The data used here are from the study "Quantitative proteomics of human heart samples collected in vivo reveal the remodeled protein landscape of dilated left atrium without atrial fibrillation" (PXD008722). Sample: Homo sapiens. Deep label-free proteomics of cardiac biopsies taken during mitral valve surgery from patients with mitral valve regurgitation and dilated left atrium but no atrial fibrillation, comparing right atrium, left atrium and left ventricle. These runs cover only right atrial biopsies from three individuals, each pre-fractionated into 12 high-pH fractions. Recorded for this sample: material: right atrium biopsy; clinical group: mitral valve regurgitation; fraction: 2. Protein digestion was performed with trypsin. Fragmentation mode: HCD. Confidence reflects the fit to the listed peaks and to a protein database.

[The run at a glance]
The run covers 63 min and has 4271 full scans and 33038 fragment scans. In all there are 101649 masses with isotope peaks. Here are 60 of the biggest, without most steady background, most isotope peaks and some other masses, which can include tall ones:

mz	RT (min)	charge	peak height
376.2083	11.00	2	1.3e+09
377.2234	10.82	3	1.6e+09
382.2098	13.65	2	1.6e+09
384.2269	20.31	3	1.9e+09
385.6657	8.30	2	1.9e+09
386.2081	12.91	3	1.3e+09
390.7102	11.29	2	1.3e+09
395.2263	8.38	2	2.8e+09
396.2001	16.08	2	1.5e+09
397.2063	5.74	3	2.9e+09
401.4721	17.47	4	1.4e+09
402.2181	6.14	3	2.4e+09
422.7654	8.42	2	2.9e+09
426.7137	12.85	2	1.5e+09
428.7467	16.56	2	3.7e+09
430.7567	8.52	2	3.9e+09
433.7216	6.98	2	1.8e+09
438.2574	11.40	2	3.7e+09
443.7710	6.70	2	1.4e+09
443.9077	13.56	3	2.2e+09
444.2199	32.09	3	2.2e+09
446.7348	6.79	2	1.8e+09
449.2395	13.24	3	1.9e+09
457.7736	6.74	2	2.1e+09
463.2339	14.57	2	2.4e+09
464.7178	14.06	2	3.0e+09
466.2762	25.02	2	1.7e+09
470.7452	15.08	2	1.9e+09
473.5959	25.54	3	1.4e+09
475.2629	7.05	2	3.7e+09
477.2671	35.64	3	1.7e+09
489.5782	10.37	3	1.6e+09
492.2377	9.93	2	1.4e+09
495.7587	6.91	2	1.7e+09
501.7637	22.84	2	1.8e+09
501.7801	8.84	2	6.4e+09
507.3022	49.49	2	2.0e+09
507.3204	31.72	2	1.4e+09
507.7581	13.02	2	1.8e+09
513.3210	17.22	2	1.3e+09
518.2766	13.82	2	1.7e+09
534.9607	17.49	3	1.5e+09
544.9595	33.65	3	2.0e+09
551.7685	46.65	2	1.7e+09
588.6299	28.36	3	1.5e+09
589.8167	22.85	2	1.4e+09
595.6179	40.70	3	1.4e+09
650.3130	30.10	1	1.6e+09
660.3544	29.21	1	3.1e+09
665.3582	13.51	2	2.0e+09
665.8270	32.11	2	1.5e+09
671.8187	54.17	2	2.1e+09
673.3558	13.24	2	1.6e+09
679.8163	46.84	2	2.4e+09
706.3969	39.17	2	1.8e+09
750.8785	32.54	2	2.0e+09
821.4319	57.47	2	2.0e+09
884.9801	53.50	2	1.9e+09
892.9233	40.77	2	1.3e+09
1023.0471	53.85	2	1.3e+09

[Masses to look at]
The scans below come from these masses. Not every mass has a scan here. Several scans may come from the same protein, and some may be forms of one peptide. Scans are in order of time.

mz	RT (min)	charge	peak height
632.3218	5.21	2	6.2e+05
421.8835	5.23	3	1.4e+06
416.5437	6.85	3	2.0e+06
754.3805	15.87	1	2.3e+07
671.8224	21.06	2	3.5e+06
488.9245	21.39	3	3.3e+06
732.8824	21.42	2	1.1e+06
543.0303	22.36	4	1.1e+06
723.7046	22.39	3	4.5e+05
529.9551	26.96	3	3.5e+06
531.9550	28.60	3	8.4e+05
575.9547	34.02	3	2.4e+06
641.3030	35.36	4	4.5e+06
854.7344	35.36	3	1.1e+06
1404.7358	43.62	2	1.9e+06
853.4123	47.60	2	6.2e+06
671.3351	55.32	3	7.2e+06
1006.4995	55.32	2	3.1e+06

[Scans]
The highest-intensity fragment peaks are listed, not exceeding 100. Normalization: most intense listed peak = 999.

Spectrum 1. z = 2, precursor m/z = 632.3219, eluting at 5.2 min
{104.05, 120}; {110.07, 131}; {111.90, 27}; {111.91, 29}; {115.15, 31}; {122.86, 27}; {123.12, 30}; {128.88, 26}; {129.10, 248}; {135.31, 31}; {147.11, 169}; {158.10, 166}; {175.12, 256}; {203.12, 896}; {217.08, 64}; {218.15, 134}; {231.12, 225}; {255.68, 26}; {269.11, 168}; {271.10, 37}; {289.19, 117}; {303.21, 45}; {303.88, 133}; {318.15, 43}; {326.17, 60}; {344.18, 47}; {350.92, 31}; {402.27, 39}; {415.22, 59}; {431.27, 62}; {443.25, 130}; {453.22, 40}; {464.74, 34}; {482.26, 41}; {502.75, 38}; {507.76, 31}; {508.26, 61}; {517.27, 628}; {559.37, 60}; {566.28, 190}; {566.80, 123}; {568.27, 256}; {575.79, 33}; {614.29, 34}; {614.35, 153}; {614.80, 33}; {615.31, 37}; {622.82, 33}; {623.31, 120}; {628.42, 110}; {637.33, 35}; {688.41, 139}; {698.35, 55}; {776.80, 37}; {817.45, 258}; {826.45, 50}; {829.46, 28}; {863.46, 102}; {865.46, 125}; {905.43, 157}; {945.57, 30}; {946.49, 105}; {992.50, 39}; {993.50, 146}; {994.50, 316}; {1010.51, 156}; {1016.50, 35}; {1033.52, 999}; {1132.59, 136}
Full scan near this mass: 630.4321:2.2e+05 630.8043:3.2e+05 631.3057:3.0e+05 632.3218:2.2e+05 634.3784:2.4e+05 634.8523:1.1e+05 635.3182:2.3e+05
Explained peaks: [(147.11, "y1 +K"), (303.21, "y2 +R"), (431.27, "y3 +Q"), (559.37, "y4 +K"), (688.41, "y5 +E"), (817.45, "y6 +E"), (946.49, "y7 +E"), (1033.52, "y8 +S"), (517.27, "y8²⁺"), (1132.59, "y9 +V"), (566.80, "y9²⁺"), (231.12, "b2 +MV"), (318.15, "b3 +S"), (129.10, "y1-H2O"), (464.74, "y7-H2O²⁺"), (1016.50, "y8-NH3"), (508.26, "y8-H2O²⁺"), (203.12, "a2"), (623.31, "prec-H2O²⁺"), (217.08, "int(SE)"), (104.05, "imm(M)")]
Best hit: MVSEEEKQRK
Match confidence: 0.99

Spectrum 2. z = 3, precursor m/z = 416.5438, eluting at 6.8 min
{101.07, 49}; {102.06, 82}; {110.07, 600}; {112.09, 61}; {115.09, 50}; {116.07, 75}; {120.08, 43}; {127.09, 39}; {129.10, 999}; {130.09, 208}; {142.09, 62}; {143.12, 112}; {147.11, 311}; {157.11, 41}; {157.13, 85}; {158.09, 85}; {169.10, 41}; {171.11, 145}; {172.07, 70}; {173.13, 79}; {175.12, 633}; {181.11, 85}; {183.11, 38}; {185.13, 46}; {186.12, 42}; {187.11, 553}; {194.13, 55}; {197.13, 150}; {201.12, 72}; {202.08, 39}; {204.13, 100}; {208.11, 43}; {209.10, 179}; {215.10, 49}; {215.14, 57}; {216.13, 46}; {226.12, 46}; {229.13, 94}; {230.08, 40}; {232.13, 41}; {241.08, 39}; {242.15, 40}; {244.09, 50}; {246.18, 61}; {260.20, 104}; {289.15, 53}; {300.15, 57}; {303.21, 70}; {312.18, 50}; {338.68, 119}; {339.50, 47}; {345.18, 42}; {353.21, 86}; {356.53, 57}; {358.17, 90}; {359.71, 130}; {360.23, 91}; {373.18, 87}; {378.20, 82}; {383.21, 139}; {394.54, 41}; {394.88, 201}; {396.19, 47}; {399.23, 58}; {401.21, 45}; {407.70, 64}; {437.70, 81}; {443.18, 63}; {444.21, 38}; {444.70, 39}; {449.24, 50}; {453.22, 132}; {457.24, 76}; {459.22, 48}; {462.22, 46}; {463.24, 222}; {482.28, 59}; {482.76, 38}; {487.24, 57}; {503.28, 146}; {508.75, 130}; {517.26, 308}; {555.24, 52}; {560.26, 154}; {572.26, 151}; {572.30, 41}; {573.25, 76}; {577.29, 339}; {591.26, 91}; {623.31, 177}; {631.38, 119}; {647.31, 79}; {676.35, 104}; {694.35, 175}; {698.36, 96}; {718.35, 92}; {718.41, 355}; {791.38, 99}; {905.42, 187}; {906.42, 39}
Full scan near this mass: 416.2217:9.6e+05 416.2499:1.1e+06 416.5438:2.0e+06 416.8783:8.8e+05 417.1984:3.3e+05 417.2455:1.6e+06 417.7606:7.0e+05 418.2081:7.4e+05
Explained peaks: [(175.12, "y1 +R"), (303.21, "y2 +K"), (463.24, "y3 +C(+57.02)"), (232.13, "y3²⁺"), (577.29, "y4 +N"), (289.15, "y4²⁺"), (676.35, "y5 +V"), (338.68, "y5²⁺"), (791.38, "y6 +D"), (396.19, "y6²⁺"), (905.42, "y7 +N"), (453.22, "y7²⁺"), (517.26, "y8²⁺ +K"), (345.18, "y8³⁺"), (378.20, "y9³⁺ +V"), (215.10, "b2 +DV"), (457.24, "b4 +KN"), (572.26, "b5 +D"), (157.11, "y1-H2O"), (158.09, "y1-NH3"), (560.26, "y4-NH3"), (444.21, "y7-H2O²⁺"), (444.70, "y7-NH3²⁺"), (508.75, "y8-NH3²⁺"), (555.24, "b5-NH3"), (187.11, "a2"), (358.17, "int(KND)"), (112.09, "imm(R-NH3)")]
Best hit: DVKNDVNC(+57.02)KR
Match confidence: 0.99

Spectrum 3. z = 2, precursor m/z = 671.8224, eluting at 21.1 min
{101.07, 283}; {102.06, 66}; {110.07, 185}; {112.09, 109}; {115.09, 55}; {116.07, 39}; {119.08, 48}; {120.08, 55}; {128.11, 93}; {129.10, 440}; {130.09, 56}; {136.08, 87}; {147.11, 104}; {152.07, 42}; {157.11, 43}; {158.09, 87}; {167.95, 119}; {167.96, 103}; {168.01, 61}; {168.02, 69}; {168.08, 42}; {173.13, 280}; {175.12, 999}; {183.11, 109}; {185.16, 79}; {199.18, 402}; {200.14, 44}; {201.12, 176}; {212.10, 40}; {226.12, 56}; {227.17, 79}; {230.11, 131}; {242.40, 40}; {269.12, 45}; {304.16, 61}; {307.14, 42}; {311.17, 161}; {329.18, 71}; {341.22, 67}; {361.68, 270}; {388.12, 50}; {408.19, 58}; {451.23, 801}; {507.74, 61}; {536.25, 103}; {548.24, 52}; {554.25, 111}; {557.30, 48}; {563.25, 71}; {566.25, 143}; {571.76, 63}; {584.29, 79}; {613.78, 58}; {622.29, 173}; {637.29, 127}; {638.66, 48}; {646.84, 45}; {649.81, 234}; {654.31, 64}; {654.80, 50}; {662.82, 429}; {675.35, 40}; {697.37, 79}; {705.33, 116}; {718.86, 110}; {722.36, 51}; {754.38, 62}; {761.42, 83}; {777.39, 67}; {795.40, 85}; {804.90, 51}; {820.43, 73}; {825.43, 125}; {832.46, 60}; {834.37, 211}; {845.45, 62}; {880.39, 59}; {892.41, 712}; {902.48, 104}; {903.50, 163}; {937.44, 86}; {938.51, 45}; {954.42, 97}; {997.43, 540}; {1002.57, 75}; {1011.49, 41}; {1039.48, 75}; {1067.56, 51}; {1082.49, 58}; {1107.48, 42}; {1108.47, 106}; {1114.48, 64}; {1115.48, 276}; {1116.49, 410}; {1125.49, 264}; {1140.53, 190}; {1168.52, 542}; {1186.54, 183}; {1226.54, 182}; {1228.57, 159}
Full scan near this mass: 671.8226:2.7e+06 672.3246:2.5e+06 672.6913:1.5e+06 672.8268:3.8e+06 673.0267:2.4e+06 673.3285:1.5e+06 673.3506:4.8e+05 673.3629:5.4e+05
Explained peaks: [(175.12, "y1 +R"), (304.16, "y2 +E"), (451.23, "y3 +F"), (566.25, "y4 +D"), (722.36, "y5 +R"), (361.68, "y5²⁺"), (507.74, "y7²⁺ +YE"), (571.76, "y8²⁺ +Q"), (622.29, "y9²⁺ +T"), (201.12, "b2 +VT"), (329.18, "b3 +Q"), (777.39, "b6 +YER"), (892.41, "b7 +D"), (1039.48, "b8 +F"), (1168.52, "b9 +E"), (157.11, "y1-H2O"), (158.09, "y1-NH3"), (548.24, "y4-H2O"), (705.33, "y5-NH3"), (834.37, "y6-NH3"), (997.43, "y7-NH3"), (1125.49, "y8-NH3"), (563.25, "y8-NH3²⁺"), (1226.54, "y9-NH3"), (613.78, "y9-NH3²⁺"), (183.11, "b2-H2O"), (311.17, "b3-H2O"), (173.13, "a2"), (1011.49, "a8"), (1140.53, "a9"), (662.82, "prec-H2O²⁺"), (212.10, "int(TQ-H2O)"), (230.11, "int(TQ)"), (101.07, "imm(Q)"), (102.06, "imm(E)"), (112.09, "imm(R-NH3)"), (120.08, "imm(F)"), (136.08, "imm(Y)")]
Best hit: VTQYERDFER
Match confidence: 0.99

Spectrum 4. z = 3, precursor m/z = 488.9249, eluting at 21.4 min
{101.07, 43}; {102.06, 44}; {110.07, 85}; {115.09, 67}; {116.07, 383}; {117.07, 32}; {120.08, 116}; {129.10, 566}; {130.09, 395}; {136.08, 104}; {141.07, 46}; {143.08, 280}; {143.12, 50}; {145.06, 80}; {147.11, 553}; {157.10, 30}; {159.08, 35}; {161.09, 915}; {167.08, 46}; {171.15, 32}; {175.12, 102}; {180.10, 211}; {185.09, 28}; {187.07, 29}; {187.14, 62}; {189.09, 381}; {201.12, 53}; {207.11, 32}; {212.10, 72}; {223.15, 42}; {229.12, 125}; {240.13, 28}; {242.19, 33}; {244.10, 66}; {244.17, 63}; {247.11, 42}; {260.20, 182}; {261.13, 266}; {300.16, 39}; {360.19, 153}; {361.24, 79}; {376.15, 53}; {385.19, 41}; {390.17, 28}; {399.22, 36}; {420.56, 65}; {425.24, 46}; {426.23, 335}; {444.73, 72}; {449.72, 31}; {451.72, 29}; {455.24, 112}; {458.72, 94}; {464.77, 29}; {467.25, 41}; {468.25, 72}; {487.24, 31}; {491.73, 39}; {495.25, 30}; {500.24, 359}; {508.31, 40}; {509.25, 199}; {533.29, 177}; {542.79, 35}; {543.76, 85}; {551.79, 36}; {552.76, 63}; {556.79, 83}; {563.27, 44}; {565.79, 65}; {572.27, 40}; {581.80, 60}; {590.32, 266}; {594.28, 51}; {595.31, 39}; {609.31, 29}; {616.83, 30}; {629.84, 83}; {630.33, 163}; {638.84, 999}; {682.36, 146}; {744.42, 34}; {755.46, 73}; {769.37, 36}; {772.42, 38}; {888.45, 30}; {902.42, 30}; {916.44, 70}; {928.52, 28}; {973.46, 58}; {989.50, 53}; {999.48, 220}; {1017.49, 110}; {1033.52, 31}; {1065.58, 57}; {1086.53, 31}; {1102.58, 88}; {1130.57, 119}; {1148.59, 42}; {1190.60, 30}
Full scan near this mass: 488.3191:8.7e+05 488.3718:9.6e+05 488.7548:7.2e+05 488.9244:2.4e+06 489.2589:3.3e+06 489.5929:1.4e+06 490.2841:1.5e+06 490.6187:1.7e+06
Explained peaks: [(147.11, "y1 +K"), (260.20, "y2 +L"), (361.24, "y3 +T"), (508.31, "y4 +F"), (772.42, "y6 +YT"), (928.52, "y7 +R"), (464.77, "y7²⁺"), (1065.58, "y8 +H"), (533.29, "y8²⁺"), (590.32, "y9²⁺ +N"), (638.84, "y10²⁺ +P"), (426.23, "y10³⁺"), (682.36, "y11²⁺ +S"), (455.24, "y11³⁺"), (189.09, "b2 +TS"), (552.76, "b9²⁺"), (129.10, "y1-H2O"), (130.09, "y1-NH3"), (242.19, "y2-H2O"), (581.80, "y9-NH3²⁺"), (629.84, "y10-H2O²⁺"), (630.33, "y10-NH3²⁺"), (543.76, "b9-H2O²⁺"), (594.28, "b10-H2O²⁺"), (161.09, "a2"), (157.10, "int(SP-CO)"), (167.08, "int(SP-H2O)"), (185.09, "int(SP)"), (212.10, "int(PN)"), (769.37, "int(PNHRYT)"), (110.07, "imm(H)"), (120.08, "imm(F)"), (136.08, "imm(Y)")]
Best hit: TSPNHRYTFTLK
Match confidence: 0.99

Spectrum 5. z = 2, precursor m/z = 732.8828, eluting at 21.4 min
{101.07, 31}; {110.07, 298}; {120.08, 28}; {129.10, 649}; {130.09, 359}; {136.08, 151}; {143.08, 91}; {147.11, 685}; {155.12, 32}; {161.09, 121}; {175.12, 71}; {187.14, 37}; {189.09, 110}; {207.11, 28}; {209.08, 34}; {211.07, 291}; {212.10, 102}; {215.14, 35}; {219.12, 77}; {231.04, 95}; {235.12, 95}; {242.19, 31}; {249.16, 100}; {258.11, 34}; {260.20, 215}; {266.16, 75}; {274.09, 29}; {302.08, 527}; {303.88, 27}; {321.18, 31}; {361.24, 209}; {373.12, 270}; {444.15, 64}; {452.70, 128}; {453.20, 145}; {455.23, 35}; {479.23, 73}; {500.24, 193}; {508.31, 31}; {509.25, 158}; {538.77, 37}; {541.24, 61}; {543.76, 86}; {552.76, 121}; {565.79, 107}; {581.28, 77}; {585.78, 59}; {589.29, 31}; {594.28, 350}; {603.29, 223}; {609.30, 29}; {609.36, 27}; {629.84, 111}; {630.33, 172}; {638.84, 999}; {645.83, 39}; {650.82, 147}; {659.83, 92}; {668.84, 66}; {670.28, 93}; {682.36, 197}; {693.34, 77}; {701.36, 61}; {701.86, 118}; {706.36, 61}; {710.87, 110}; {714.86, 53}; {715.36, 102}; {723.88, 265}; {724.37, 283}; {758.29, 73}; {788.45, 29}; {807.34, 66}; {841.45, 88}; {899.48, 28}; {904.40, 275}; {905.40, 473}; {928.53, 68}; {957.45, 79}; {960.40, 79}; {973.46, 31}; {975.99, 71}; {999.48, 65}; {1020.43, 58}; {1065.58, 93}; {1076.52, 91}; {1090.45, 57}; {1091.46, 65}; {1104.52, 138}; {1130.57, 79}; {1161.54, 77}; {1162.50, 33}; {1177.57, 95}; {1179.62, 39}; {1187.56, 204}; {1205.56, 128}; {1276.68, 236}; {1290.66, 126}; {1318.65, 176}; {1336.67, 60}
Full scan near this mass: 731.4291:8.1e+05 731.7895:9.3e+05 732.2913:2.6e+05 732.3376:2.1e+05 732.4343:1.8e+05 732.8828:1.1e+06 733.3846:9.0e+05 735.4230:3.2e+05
The same neutral mass as scan 4, in a different charge state and at about the same time. Recurring here: that scan's y1, y2, y3, y4, y7, y8, y10²⁺ and y11²⁺.
Explained peaks: [(147.11, "y1 +K"), (260.20, "y2 +L"), (361.24, "y3 +T"), (508.31, "y4 +F"), (609.36, "y5 +T"), (928.53, "y7 +RY"), (1065.58, "y8 +H"), (1179.62, "y9 +N"), (1276.68, "y10 +P"), (638.84, "y10²⁺"), (682.36, "y11²⁺ +S"), (189.09, "b2 +TS"), (693.34, "b6"), (957.45, "b8 +YT"), (479.23, "b8²⁺"), (1104.52, "b9 +F"), (552.76, "b9²⁺"), (1205.56, "b10 +T"), (603.29, "b10²⁺"), (1318.65, "b11 +L"), (659.83, "b11²⁺"), (129.10, "y1-H2O"), (130.09, "y1-NH3"), (242.19, "y2-H2O"), (629.84, "y10-H2O²⁺"), (630.33, "y10-NH3²⁺"), (543.76, "b9-H2O²⁺"), (1187.56, "b10-H2O"), (594.28, "b10-H2O²⁺"), (650.82, "b11-H2O²⁺"), (161.09, "a2"), (1076.52, "a9"), (1177.57, "a10"), (1290.66, "a11"), (723.88, "prec-H2O²⁺"), (724.37, "prec-NH3²⁺"), (187.14, "int(TL-CO)"), (212.10, "int(PN)"), (215.14, "int(TL)"), (110.07, "imm(H)"), (120.08, "imm(F)"), (136.08, "imm(Y)")]
Best hit: TSPNHRYTFTLK
Match confidence: 0.99

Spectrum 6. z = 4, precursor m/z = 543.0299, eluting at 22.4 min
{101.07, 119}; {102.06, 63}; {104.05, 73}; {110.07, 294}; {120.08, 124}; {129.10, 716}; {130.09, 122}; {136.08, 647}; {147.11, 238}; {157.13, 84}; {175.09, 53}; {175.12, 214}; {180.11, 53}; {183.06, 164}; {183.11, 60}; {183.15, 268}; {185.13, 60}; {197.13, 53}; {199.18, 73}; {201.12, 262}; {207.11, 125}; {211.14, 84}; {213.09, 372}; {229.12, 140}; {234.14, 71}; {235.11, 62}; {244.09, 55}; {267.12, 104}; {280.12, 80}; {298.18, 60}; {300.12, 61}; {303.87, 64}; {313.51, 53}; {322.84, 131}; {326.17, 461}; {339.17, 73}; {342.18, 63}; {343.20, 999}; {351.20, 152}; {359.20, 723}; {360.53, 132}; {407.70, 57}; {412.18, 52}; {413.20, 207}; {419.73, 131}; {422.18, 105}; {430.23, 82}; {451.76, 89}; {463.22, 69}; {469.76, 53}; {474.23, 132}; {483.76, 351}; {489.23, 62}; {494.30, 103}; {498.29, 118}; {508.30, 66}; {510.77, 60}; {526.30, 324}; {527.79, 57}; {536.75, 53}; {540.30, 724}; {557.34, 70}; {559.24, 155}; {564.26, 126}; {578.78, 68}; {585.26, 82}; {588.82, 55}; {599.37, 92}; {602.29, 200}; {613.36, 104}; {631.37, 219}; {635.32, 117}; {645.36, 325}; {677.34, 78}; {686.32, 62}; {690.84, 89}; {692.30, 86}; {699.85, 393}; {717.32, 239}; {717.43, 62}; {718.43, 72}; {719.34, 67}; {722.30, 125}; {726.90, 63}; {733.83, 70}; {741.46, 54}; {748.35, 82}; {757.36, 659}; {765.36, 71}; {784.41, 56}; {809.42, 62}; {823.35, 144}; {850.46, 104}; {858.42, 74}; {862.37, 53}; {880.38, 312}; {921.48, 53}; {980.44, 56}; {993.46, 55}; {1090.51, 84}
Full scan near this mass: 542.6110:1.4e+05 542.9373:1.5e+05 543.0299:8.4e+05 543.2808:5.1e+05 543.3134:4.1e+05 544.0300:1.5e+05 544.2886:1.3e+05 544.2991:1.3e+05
Explained peaks: [(175.12, "y1 +R"), (359.20, "y3 +PS"), (180.11, "y3²⁺"), (474.23, "y4 +D"), (602.29, "y5 +Q"), (717.32, "y6 +D"), (880.38, "y7 +Y"), (993.46, "y8 +I"), (1090.51, "y9 +P"), (419.73, "b6²⁺"), (483.76, "b7²⁺ +Q"), (322.84, "b7³⁺"), (540.30, "b8²⁺ +L"), (360.53, "b8³⁺"), (588.82, "b9²⁺ +P"), (645.36, "b10²⁺ +I"), (726.90, "b11²⁺ +Y"), (784.41, "b12²⁺ +D"), (342.18, "y3-NH3"), (585.26, "y5-NH3"), (862.37, "y7-H2O"), (300.12, "int(DPS)"), (489.23, "int(PIYD)"), (101.07, "imm(Q)"), (104.05, "imm(M)"), (110.07, "imm(H)"), (136.08, "imm(Y)")]
Best hit: RRQLM(+15.99)HQLPIYDQDPSR
Match confidence: 0.99

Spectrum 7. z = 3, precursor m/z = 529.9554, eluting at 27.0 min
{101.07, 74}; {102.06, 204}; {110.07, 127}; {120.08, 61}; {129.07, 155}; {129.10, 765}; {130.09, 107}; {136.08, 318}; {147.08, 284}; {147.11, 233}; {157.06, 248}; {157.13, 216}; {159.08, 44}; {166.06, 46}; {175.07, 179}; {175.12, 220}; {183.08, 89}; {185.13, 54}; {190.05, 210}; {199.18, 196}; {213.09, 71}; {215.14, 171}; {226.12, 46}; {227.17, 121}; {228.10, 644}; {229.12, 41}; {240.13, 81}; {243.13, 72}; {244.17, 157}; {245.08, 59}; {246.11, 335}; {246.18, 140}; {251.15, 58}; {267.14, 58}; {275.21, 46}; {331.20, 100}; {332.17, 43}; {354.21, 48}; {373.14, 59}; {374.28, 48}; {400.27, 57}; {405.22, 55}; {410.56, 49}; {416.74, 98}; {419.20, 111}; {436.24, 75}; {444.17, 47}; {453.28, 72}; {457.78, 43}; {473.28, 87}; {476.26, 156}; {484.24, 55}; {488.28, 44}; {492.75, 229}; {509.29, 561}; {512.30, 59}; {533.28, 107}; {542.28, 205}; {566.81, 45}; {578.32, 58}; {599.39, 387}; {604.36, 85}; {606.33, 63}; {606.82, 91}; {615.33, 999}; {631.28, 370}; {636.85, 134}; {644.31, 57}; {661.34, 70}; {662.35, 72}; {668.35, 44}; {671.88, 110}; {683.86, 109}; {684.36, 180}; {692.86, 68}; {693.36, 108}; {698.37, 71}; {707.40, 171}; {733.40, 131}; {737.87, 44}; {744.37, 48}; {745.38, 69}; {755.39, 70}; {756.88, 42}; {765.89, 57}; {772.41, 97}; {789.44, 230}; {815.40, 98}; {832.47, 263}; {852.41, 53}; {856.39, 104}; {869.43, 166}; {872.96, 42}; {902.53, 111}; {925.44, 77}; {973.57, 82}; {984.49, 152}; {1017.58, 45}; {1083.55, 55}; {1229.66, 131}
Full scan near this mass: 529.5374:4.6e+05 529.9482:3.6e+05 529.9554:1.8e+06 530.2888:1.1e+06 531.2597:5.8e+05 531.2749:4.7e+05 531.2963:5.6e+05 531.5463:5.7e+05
Explained peaks: [(147.11, "y1 +K"), (246.18, "y2 +V"), (374.28, "y3 +K"), (599.39, "y5 +PQ"), (1017.58, "y8 +FRD"), (509.29, "y8²⁺"), (566.81, "y9²⁺ +D"), (1229.66, "y10 +P"), (615.33, "y10²⁺"), (671.88, "y11²⁺ +I"), (707.40, "y12²⁺ +A"), (175.07, "b2 +SS"), (246.11, "b3 +A"), (129.10, "y1-H2O"), (130.09, "y1-NH3"), (606.33, "y10-H2O²⁺"), (606.82, "y10-NH3²⁺"), (157.06, "b2-H2O"), (228.10, "b3-H2O"), (147.08, "a2"), (354.21, "int(PQK)"), (419.20, "int(DFR)"), (453.28, "int(PQKV)"), (631.28, "int(PDFRD)"), (101.07, "imm(Q)"), (120.08, "imm(F)")]
Best hit: SSAIPDFRDPQKVK
Match confidence: 0.99

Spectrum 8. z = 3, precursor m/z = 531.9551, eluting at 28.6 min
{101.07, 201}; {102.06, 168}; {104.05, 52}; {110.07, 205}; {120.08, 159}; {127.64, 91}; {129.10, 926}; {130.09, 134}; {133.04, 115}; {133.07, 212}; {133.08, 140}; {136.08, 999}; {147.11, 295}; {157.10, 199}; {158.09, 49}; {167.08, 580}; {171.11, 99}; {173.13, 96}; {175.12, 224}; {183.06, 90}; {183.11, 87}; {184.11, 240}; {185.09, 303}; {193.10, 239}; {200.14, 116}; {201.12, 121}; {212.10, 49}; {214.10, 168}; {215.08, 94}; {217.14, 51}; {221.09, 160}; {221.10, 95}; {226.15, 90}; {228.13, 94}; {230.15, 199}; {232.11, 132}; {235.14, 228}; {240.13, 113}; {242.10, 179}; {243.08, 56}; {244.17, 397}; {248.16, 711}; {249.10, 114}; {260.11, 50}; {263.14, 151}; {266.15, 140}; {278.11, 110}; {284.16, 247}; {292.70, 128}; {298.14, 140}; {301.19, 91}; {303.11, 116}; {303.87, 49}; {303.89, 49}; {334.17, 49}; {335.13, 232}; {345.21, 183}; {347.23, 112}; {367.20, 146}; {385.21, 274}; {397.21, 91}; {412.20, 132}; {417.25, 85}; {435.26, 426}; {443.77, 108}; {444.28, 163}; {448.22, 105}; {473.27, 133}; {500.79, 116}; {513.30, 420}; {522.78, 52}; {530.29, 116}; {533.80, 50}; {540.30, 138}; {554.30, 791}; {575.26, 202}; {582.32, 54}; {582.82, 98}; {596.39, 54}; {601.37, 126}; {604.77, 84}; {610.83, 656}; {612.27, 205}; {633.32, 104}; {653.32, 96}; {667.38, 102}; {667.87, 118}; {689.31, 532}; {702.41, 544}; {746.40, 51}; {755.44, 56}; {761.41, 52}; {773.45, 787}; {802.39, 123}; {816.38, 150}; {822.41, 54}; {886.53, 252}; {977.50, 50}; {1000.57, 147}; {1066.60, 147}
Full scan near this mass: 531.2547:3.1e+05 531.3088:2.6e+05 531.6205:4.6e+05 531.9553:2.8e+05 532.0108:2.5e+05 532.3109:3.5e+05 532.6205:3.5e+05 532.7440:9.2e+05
Explained peaks: [(147.11, "y1 +K"), (244.17, "y2 +P"), (345.21, "y3 +T"), (473.27, "y4 +Q"), (601.37, "y5 +K"), (301.19, "y5²⁺"), (702.41, "y6 +T"), (773.45, "y7 +A"), (886.53, "y8 +L"), (443.77, "y8²⁺"), (1000.57, "y9 +N"), (500.79, "y9²⁺"), (582.32, "y10²⁺ +Y"), (610.83, "y11²⁺ +G"), (667.38, "y12²⁺ +I"), (260.11, "b2 +QM"), (129.10, "y1-H2O"), (130.09, "y1-NH3"), (226.15, "y2-H2O"), (228.13, "y4-H2O²⁺"), (755.44, "y7-H2O"), (435.26, "y8-NH3²⁺"), (242.10, "b2-H2O"), (243.08, "b2-NH3"), (412.20, "b4-H2O"), (575.26, "b5-H2O"), (689.31, "b6-H2O"), (802.39, "b7-H2O"), (101.07, "a1"), (232.11, "a2"), (334.17, "int(IGY)"), (335.13, "int(GYN)"), (448.22, "int(IGYN)"), (104.05, "imm(M)"), (136.08, "imm(Y)"), (582.82, "y10²⁺ isotope"), (667.87, "y12²⁺ isotope")]
Best hit: QMIGYNLATKQTPK selected as M+1
Match confidence: 0.99

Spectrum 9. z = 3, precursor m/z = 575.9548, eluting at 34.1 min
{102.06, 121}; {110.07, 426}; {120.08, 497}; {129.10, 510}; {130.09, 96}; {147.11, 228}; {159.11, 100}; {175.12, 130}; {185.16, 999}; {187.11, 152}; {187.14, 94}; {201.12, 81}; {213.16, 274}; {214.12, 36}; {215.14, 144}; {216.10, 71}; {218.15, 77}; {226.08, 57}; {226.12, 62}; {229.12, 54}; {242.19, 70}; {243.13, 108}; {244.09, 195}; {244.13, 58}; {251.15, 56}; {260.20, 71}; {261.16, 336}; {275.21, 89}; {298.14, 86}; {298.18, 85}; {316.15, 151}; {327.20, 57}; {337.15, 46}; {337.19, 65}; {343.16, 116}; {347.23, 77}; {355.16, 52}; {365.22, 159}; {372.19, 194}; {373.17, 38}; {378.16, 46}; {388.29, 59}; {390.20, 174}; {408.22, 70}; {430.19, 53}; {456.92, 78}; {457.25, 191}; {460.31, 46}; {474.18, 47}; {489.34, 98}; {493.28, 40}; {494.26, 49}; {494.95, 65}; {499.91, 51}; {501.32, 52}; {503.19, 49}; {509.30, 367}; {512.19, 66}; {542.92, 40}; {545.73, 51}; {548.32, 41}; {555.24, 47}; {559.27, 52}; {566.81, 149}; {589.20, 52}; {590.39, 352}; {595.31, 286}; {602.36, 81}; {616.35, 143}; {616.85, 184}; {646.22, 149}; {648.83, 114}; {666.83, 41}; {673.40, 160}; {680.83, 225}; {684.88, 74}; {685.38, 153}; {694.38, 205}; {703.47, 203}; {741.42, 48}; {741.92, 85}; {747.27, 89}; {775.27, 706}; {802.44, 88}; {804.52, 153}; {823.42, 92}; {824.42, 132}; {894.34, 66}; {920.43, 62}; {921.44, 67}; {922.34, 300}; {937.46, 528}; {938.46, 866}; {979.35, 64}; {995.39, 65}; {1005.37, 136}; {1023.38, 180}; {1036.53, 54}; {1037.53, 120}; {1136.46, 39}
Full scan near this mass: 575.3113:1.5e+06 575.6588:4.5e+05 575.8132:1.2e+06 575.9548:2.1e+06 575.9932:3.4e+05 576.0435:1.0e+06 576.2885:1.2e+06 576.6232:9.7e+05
Explained peaks: [(147.11, "y1 +K"), (275.21, "y2 +K"), (388.29, "y3 +L"), (489.34, "y4 +T"), (590.39, "y5 +T"), (703.47, "y6 +L"), (804.52, "y7 +T"), (474.18, "b4"), (589.20, "b5 +D"), (646.22, "b6 +G"), (775.27, "b7 +E"), (922.34, "b8 +F"), (1023.38, "b9 +T"), (512.19, "b9²⁺"), (1136.46, "b10 +L"), (129.10, "y1-H2O"), (130.09, "y1-NH3"), (1005.37, "b9-H2O"), (503.19, "b9-H2O²⁺"), (747.27, "a7"), (894.34, "a8"), (995.39, "a9"), (378.16, "int(EFT)"), (102.06, "imm(E)"), (120.08, "imm(F)")]
Best hit: C(+39.99)SSRDGEFTLTTLKK
Match confidence: 0.70

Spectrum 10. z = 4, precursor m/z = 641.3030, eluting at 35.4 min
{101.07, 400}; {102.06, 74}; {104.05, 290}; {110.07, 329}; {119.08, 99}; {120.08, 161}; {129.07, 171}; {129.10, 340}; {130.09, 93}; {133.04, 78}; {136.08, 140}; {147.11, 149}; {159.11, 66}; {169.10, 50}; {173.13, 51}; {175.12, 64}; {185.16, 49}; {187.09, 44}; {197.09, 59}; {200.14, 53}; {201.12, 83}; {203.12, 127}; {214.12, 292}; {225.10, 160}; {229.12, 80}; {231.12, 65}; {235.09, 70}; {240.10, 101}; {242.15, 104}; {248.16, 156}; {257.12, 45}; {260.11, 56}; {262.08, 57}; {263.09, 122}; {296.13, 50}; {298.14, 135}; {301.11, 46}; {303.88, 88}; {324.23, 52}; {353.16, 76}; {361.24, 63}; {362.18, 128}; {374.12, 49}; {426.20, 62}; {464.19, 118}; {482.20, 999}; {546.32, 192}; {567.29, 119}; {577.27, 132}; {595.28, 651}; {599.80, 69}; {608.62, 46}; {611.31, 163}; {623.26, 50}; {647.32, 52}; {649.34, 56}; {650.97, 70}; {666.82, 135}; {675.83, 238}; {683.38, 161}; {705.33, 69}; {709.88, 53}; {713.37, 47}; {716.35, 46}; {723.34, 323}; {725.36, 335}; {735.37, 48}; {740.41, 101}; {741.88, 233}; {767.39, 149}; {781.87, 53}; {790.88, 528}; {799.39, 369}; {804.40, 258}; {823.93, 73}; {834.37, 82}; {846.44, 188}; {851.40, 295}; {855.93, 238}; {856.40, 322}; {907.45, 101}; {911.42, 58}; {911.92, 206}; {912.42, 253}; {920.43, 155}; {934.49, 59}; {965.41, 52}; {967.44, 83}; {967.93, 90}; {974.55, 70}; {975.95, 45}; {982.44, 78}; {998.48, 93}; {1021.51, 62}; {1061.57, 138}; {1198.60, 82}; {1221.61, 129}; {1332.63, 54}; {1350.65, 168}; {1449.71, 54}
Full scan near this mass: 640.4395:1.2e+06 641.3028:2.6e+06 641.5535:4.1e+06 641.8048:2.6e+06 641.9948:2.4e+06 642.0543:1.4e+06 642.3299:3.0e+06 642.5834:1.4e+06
Explained peaks: [(147.11, "y1 +K"), (248.16, "y2 +T"), (361.24, "y3 +L"), (546.32, "y5 +GQ"), (683.38, "y6 +H"), (846.44, "y7 +Y"), (1061.57, "y9 +SK"), (1221.61, "y10 +C(+57.02)"), (611.31, "y10²⁺"), (1350.65, "y11 +E"), (675.83, "y11²⁺"), (1449.71, "y12 +V"), (725.36, "y12²⁺"), (790.88, "y13²⁺ +M"), (856.40, "y14²⁺ +M"), (920.43, "y15²⁺ +Q"), (225.10, "b2 +HS"), (296.13, "b3 +A"), (353.16, "b4 +G"), (482.20, "b5 +E"), (595.28, "b6 +L"), (298.14, "b6²⁺"), (723.34, "b7 +Q"), (362.18, "b7²⁺"), (851.40, "b8 +Q"), (426.20, "b8²⁺"), (982.44, "b9 +M"), (129.10, "y1-H2O"), (130.09, "y1-NH3"), (1332.63, "y11-H2O"), (666.82, "y11-H2O²⁺"), (716.35, "y12-H2O²⁺"), (781.87, "y13-H2O²⁺"), (911.42, "y15-H2O²⁺"), (911.92, "y15-NH3²⁺"), (975.95, "y16-NH3²⁺"), (464.19, "b5-H2O"), (577.27, "b6-H2O"), (705.33, "b7-H2O"), (834.37, "b8-NH3"), (965.41, "b9-NH3"), (567.29, "a6"), (129.07, "int(AG)"), (201.12, "int(VE-CO)"), (203.12, "int(MV-CO)"), (229.12, "int(VE)"), (231.12, "int(MV)"), (235.09, "int(MM-CO)"), (242.15, "int(LQ)"), (257.12, "int(QQ)"), (260.11, "int(QM)"), (263.09, "int(MM)"), (101.07, "imm(Q)"), (102.06, "imm(E)"), (104.05, "imm(M)"), (110.07, "imm(H)"), (133.04, "imm(C(cam))"), (136.08, "imm(Y)"), (912.42, "y15-NH3²⁺ isotope")]
Best hit: HSAGELQQMMVEC(+57.02)SKYHGQLTK
Match confidence: 0.99

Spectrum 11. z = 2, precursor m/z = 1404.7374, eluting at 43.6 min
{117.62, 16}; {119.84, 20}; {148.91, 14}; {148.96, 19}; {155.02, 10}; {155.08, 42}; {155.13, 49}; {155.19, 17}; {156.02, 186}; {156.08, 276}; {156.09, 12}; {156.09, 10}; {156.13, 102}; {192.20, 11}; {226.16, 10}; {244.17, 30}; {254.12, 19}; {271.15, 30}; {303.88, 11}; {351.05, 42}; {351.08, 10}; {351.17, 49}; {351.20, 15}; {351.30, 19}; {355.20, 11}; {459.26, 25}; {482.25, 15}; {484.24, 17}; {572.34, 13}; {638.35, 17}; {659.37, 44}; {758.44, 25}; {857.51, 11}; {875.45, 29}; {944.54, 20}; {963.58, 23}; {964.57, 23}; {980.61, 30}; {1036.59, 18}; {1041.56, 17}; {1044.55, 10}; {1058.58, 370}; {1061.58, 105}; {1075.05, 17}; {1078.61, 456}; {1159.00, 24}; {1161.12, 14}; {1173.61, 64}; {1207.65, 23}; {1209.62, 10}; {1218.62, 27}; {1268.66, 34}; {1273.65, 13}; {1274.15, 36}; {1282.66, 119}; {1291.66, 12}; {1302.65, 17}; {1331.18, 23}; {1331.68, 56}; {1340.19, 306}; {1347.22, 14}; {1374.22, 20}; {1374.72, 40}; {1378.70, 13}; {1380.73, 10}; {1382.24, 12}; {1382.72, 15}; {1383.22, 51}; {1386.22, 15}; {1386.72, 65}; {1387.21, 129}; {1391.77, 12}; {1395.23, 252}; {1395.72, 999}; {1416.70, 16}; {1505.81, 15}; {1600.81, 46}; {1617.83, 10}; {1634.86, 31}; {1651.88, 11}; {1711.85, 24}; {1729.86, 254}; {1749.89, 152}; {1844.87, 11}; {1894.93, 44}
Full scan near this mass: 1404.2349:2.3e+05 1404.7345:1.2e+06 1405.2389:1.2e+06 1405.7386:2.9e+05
Explained peaks: [(244.17, "y2 +PK"), (459.26, "y4 +SQ"), (572.34, "y5 +L"), (659.37, "y6 +S"), (758.44, "y7 +V"), (857.51, "y8 +V"), (944.54, "y9 +S"), (1058.58, "y10 +N"), (1173.61, "y11 +D"), (1302.65, "y12 +E"), (1416.70, "y13 +N"), (1600.81, "y15 +AI"), (1729.86, "y16 +E"), (1844.87, "y17 +D"), (1347.22, "y24²⁺"), (271.15, "b2 +NR"), (482.25, "b4 +PN"), (638.35, "b5 +R"), (963.58, "b8 +LIV"), (1078.61, "b9 +D"), (1207.65, "b10 +E"), (1391.77, "b12 +AI"), (1505.81, "b13 +N"), (1634.86, "b14 +E"), (1749.89, "b15 +D"), (875.45, "b15²⁺"), (1075.05, "b19²⁺"), (1218.62, "b22²⁺ +SLS"), (1282.66, "b23²⁺ +Q"), (1331.18, "b24²⁺ +P"), (226.16, "y2-H2O"), (355.20, "y3-NH3"), (1041.56, "y10-NH3"), (1711.85, "y16-H2O"), (254.12, "b2-NH3"), (1061.58, "b9-NH3"), (1617.83, "b14-NH3"), (1209.62, "b22-H2O²⁺"), (1273.65, "b23-H2O²⁺"), (1274.15, "b23-NH3²⁺"), (1395.23, "prec-H2O²⁺"), (1395.72, "prec-NH3²⁺"), (1331.68, "b24²⁺ isotope")]
Best hit: NRPNRLIVDEAINEDNSVVSLSQPK selected as M+1
Match confidence: 0.99

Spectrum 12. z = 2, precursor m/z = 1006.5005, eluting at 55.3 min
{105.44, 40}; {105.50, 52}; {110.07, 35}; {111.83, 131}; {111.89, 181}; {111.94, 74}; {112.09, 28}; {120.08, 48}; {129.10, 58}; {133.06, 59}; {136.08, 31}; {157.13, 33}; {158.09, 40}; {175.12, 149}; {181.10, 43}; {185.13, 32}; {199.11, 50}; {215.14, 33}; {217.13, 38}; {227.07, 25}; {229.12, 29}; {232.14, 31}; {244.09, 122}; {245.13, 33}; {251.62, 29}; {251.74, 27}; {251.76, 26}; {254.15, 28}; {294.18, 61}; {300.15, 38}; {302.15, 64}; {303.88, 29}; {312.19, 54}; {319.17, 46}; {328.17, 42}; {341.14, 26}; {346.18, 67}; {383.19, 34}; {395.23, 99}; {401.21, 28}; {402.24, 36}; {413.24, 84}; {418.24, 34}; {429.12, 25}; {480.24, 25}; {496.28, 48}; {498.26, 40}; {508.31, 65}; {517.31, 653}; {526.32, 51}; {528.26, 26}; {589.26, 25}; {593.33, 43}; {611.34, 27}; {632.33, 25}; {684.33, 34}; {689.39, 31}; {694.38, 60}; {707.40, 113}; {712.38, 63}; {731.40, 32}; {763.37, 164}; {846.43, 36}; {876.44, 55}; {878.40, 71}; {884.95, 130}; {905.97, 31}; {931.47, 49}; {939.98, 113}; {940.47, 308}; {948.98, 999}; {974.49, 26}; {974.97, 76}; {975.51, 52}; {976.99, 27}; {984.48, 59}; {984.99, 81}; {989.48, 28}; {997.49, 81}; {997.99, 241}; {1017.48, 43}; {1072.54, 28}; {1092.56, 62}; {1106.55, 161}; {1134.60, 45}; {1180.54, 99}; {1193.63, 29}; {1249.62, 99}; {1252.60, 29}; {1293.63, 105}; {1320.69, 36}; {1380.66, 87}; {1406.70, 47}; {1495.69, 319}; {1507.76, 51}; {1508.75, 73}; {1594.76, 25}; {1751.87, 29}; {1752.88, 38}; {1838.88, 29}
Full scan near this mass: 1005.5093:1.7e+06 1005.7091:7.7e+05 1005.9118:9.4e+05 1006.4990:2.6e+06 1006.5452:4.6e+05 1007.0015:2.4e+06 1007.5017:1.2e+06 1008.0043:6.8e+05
Explained peaks: [(175.12, "y1 +R"), (232.14, "y2 +G"), (319.17, "y3 +S"), (418.24, "y4 +V"), (517.31, "y5 +V"), (632.33, "y6 +D"), (763.37, "y7 +M"), (878.40, "y8 +D"), (884.95, "y15²⁺"), (948.98, "y16²⁺ +Q"), (244.09, "b2 +DQ"), (341.14, "b3 +P"), (589.26, "b5 +FT"), (1134.60, "b9"), (1249.62, "b10 +D"), (1380.66, "b11 +M"), (1495.69, "b12 +D"), (1594.76, "b13 +V"), (158.09, "y1-NH3"), (302.15, "y3-NH3"), (1017.48, "y9-NH3"), (1180.54, "y10-NH3"), (1293.63, "y11-NH3"), (1406.70, "y12-NH3"), (1507.76, "y13-NH3"), (1751.87, "y15-NH3"), (876.44, "y15-NH3²⁺"), (939.98, "y16-H2O²⁺"), (940.47, "y16-NH3²⁺"), (227.07, "b2-NH3"), (684.33, "b6-H2O"), (997.49, "prec-H2O²⁺"), (997.99, "prec-NH3²⁺"), (215.14, "int(TI)"), (217.13, "int(PF-CO)"), (245.13, "int(PF)"), (328.17, "int(PFT-H2O)"), (346.18, "int(PFT)"), (112.09, "imm(R-NH3)"), (120.08, "imm(F)"), (136.08, "imm(Y)"), (1508.75, "y13-NH3 isotope"), (1752.88, "y15-NH3 isotope")]
Best hit: DQPFTILYRDMDVVSGR
Match confidence: 0.99

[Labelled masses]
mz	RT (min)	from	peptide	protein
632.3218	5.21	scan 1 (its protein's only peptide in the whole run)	MVSEEEKQRK	CCDC43 (rests on one peptide)
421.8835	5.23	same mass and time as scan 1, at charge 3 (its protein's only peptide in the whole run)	MVSEEEKQRK	CCDC43 (rests on one peptide)
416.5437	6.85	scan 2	DVKNDVNC(+57.02)KR	MYLK
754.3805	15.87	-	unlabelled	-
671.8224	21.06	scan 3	VTQYERDFER	SNX1
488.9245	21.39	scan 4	TSPNHRYTFTLK	NSF
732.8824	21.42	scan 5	TSPNHRYTFTLK	NSF
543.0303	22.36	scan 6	RRQLM(+15.99)HQLPIYDQDPSR	LMCD1
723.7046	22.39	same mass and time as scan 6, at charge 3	RRQLM(+15.99)HQLPIYDQDPSR	LMCD1
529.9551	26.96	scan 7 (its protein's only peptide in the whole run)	SSAIPDFRDPQKVK	AGFG1 (rests on one peptide)
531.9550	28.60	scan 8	QMIGYNLATKQTPK selected as M+1	SUCLG2
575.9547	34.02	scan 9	C(+39.99)SSRDGEFTLTTLKK (uncertain)	PALM2AKAP2, if the peptide is right
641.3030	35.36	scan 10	HSAGELQQMMVEC(+57.02)SKYHGQLTK	CPT2
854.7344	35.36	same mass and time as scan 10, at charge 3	HSAGELQQMMVEC(+57.02)SKYHGQLTK	CPT2
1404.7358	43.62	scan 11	NRPNRLIVDEAINEDNSVVSLSQPK selected as M+1	VCP
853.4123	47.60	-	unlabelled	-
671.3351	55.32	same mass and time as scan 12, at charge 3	DQPFTILYRDMDVVSGR	FBLN5
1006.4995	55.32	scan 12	DQPFTILYRDMDVVSGR	FBLN5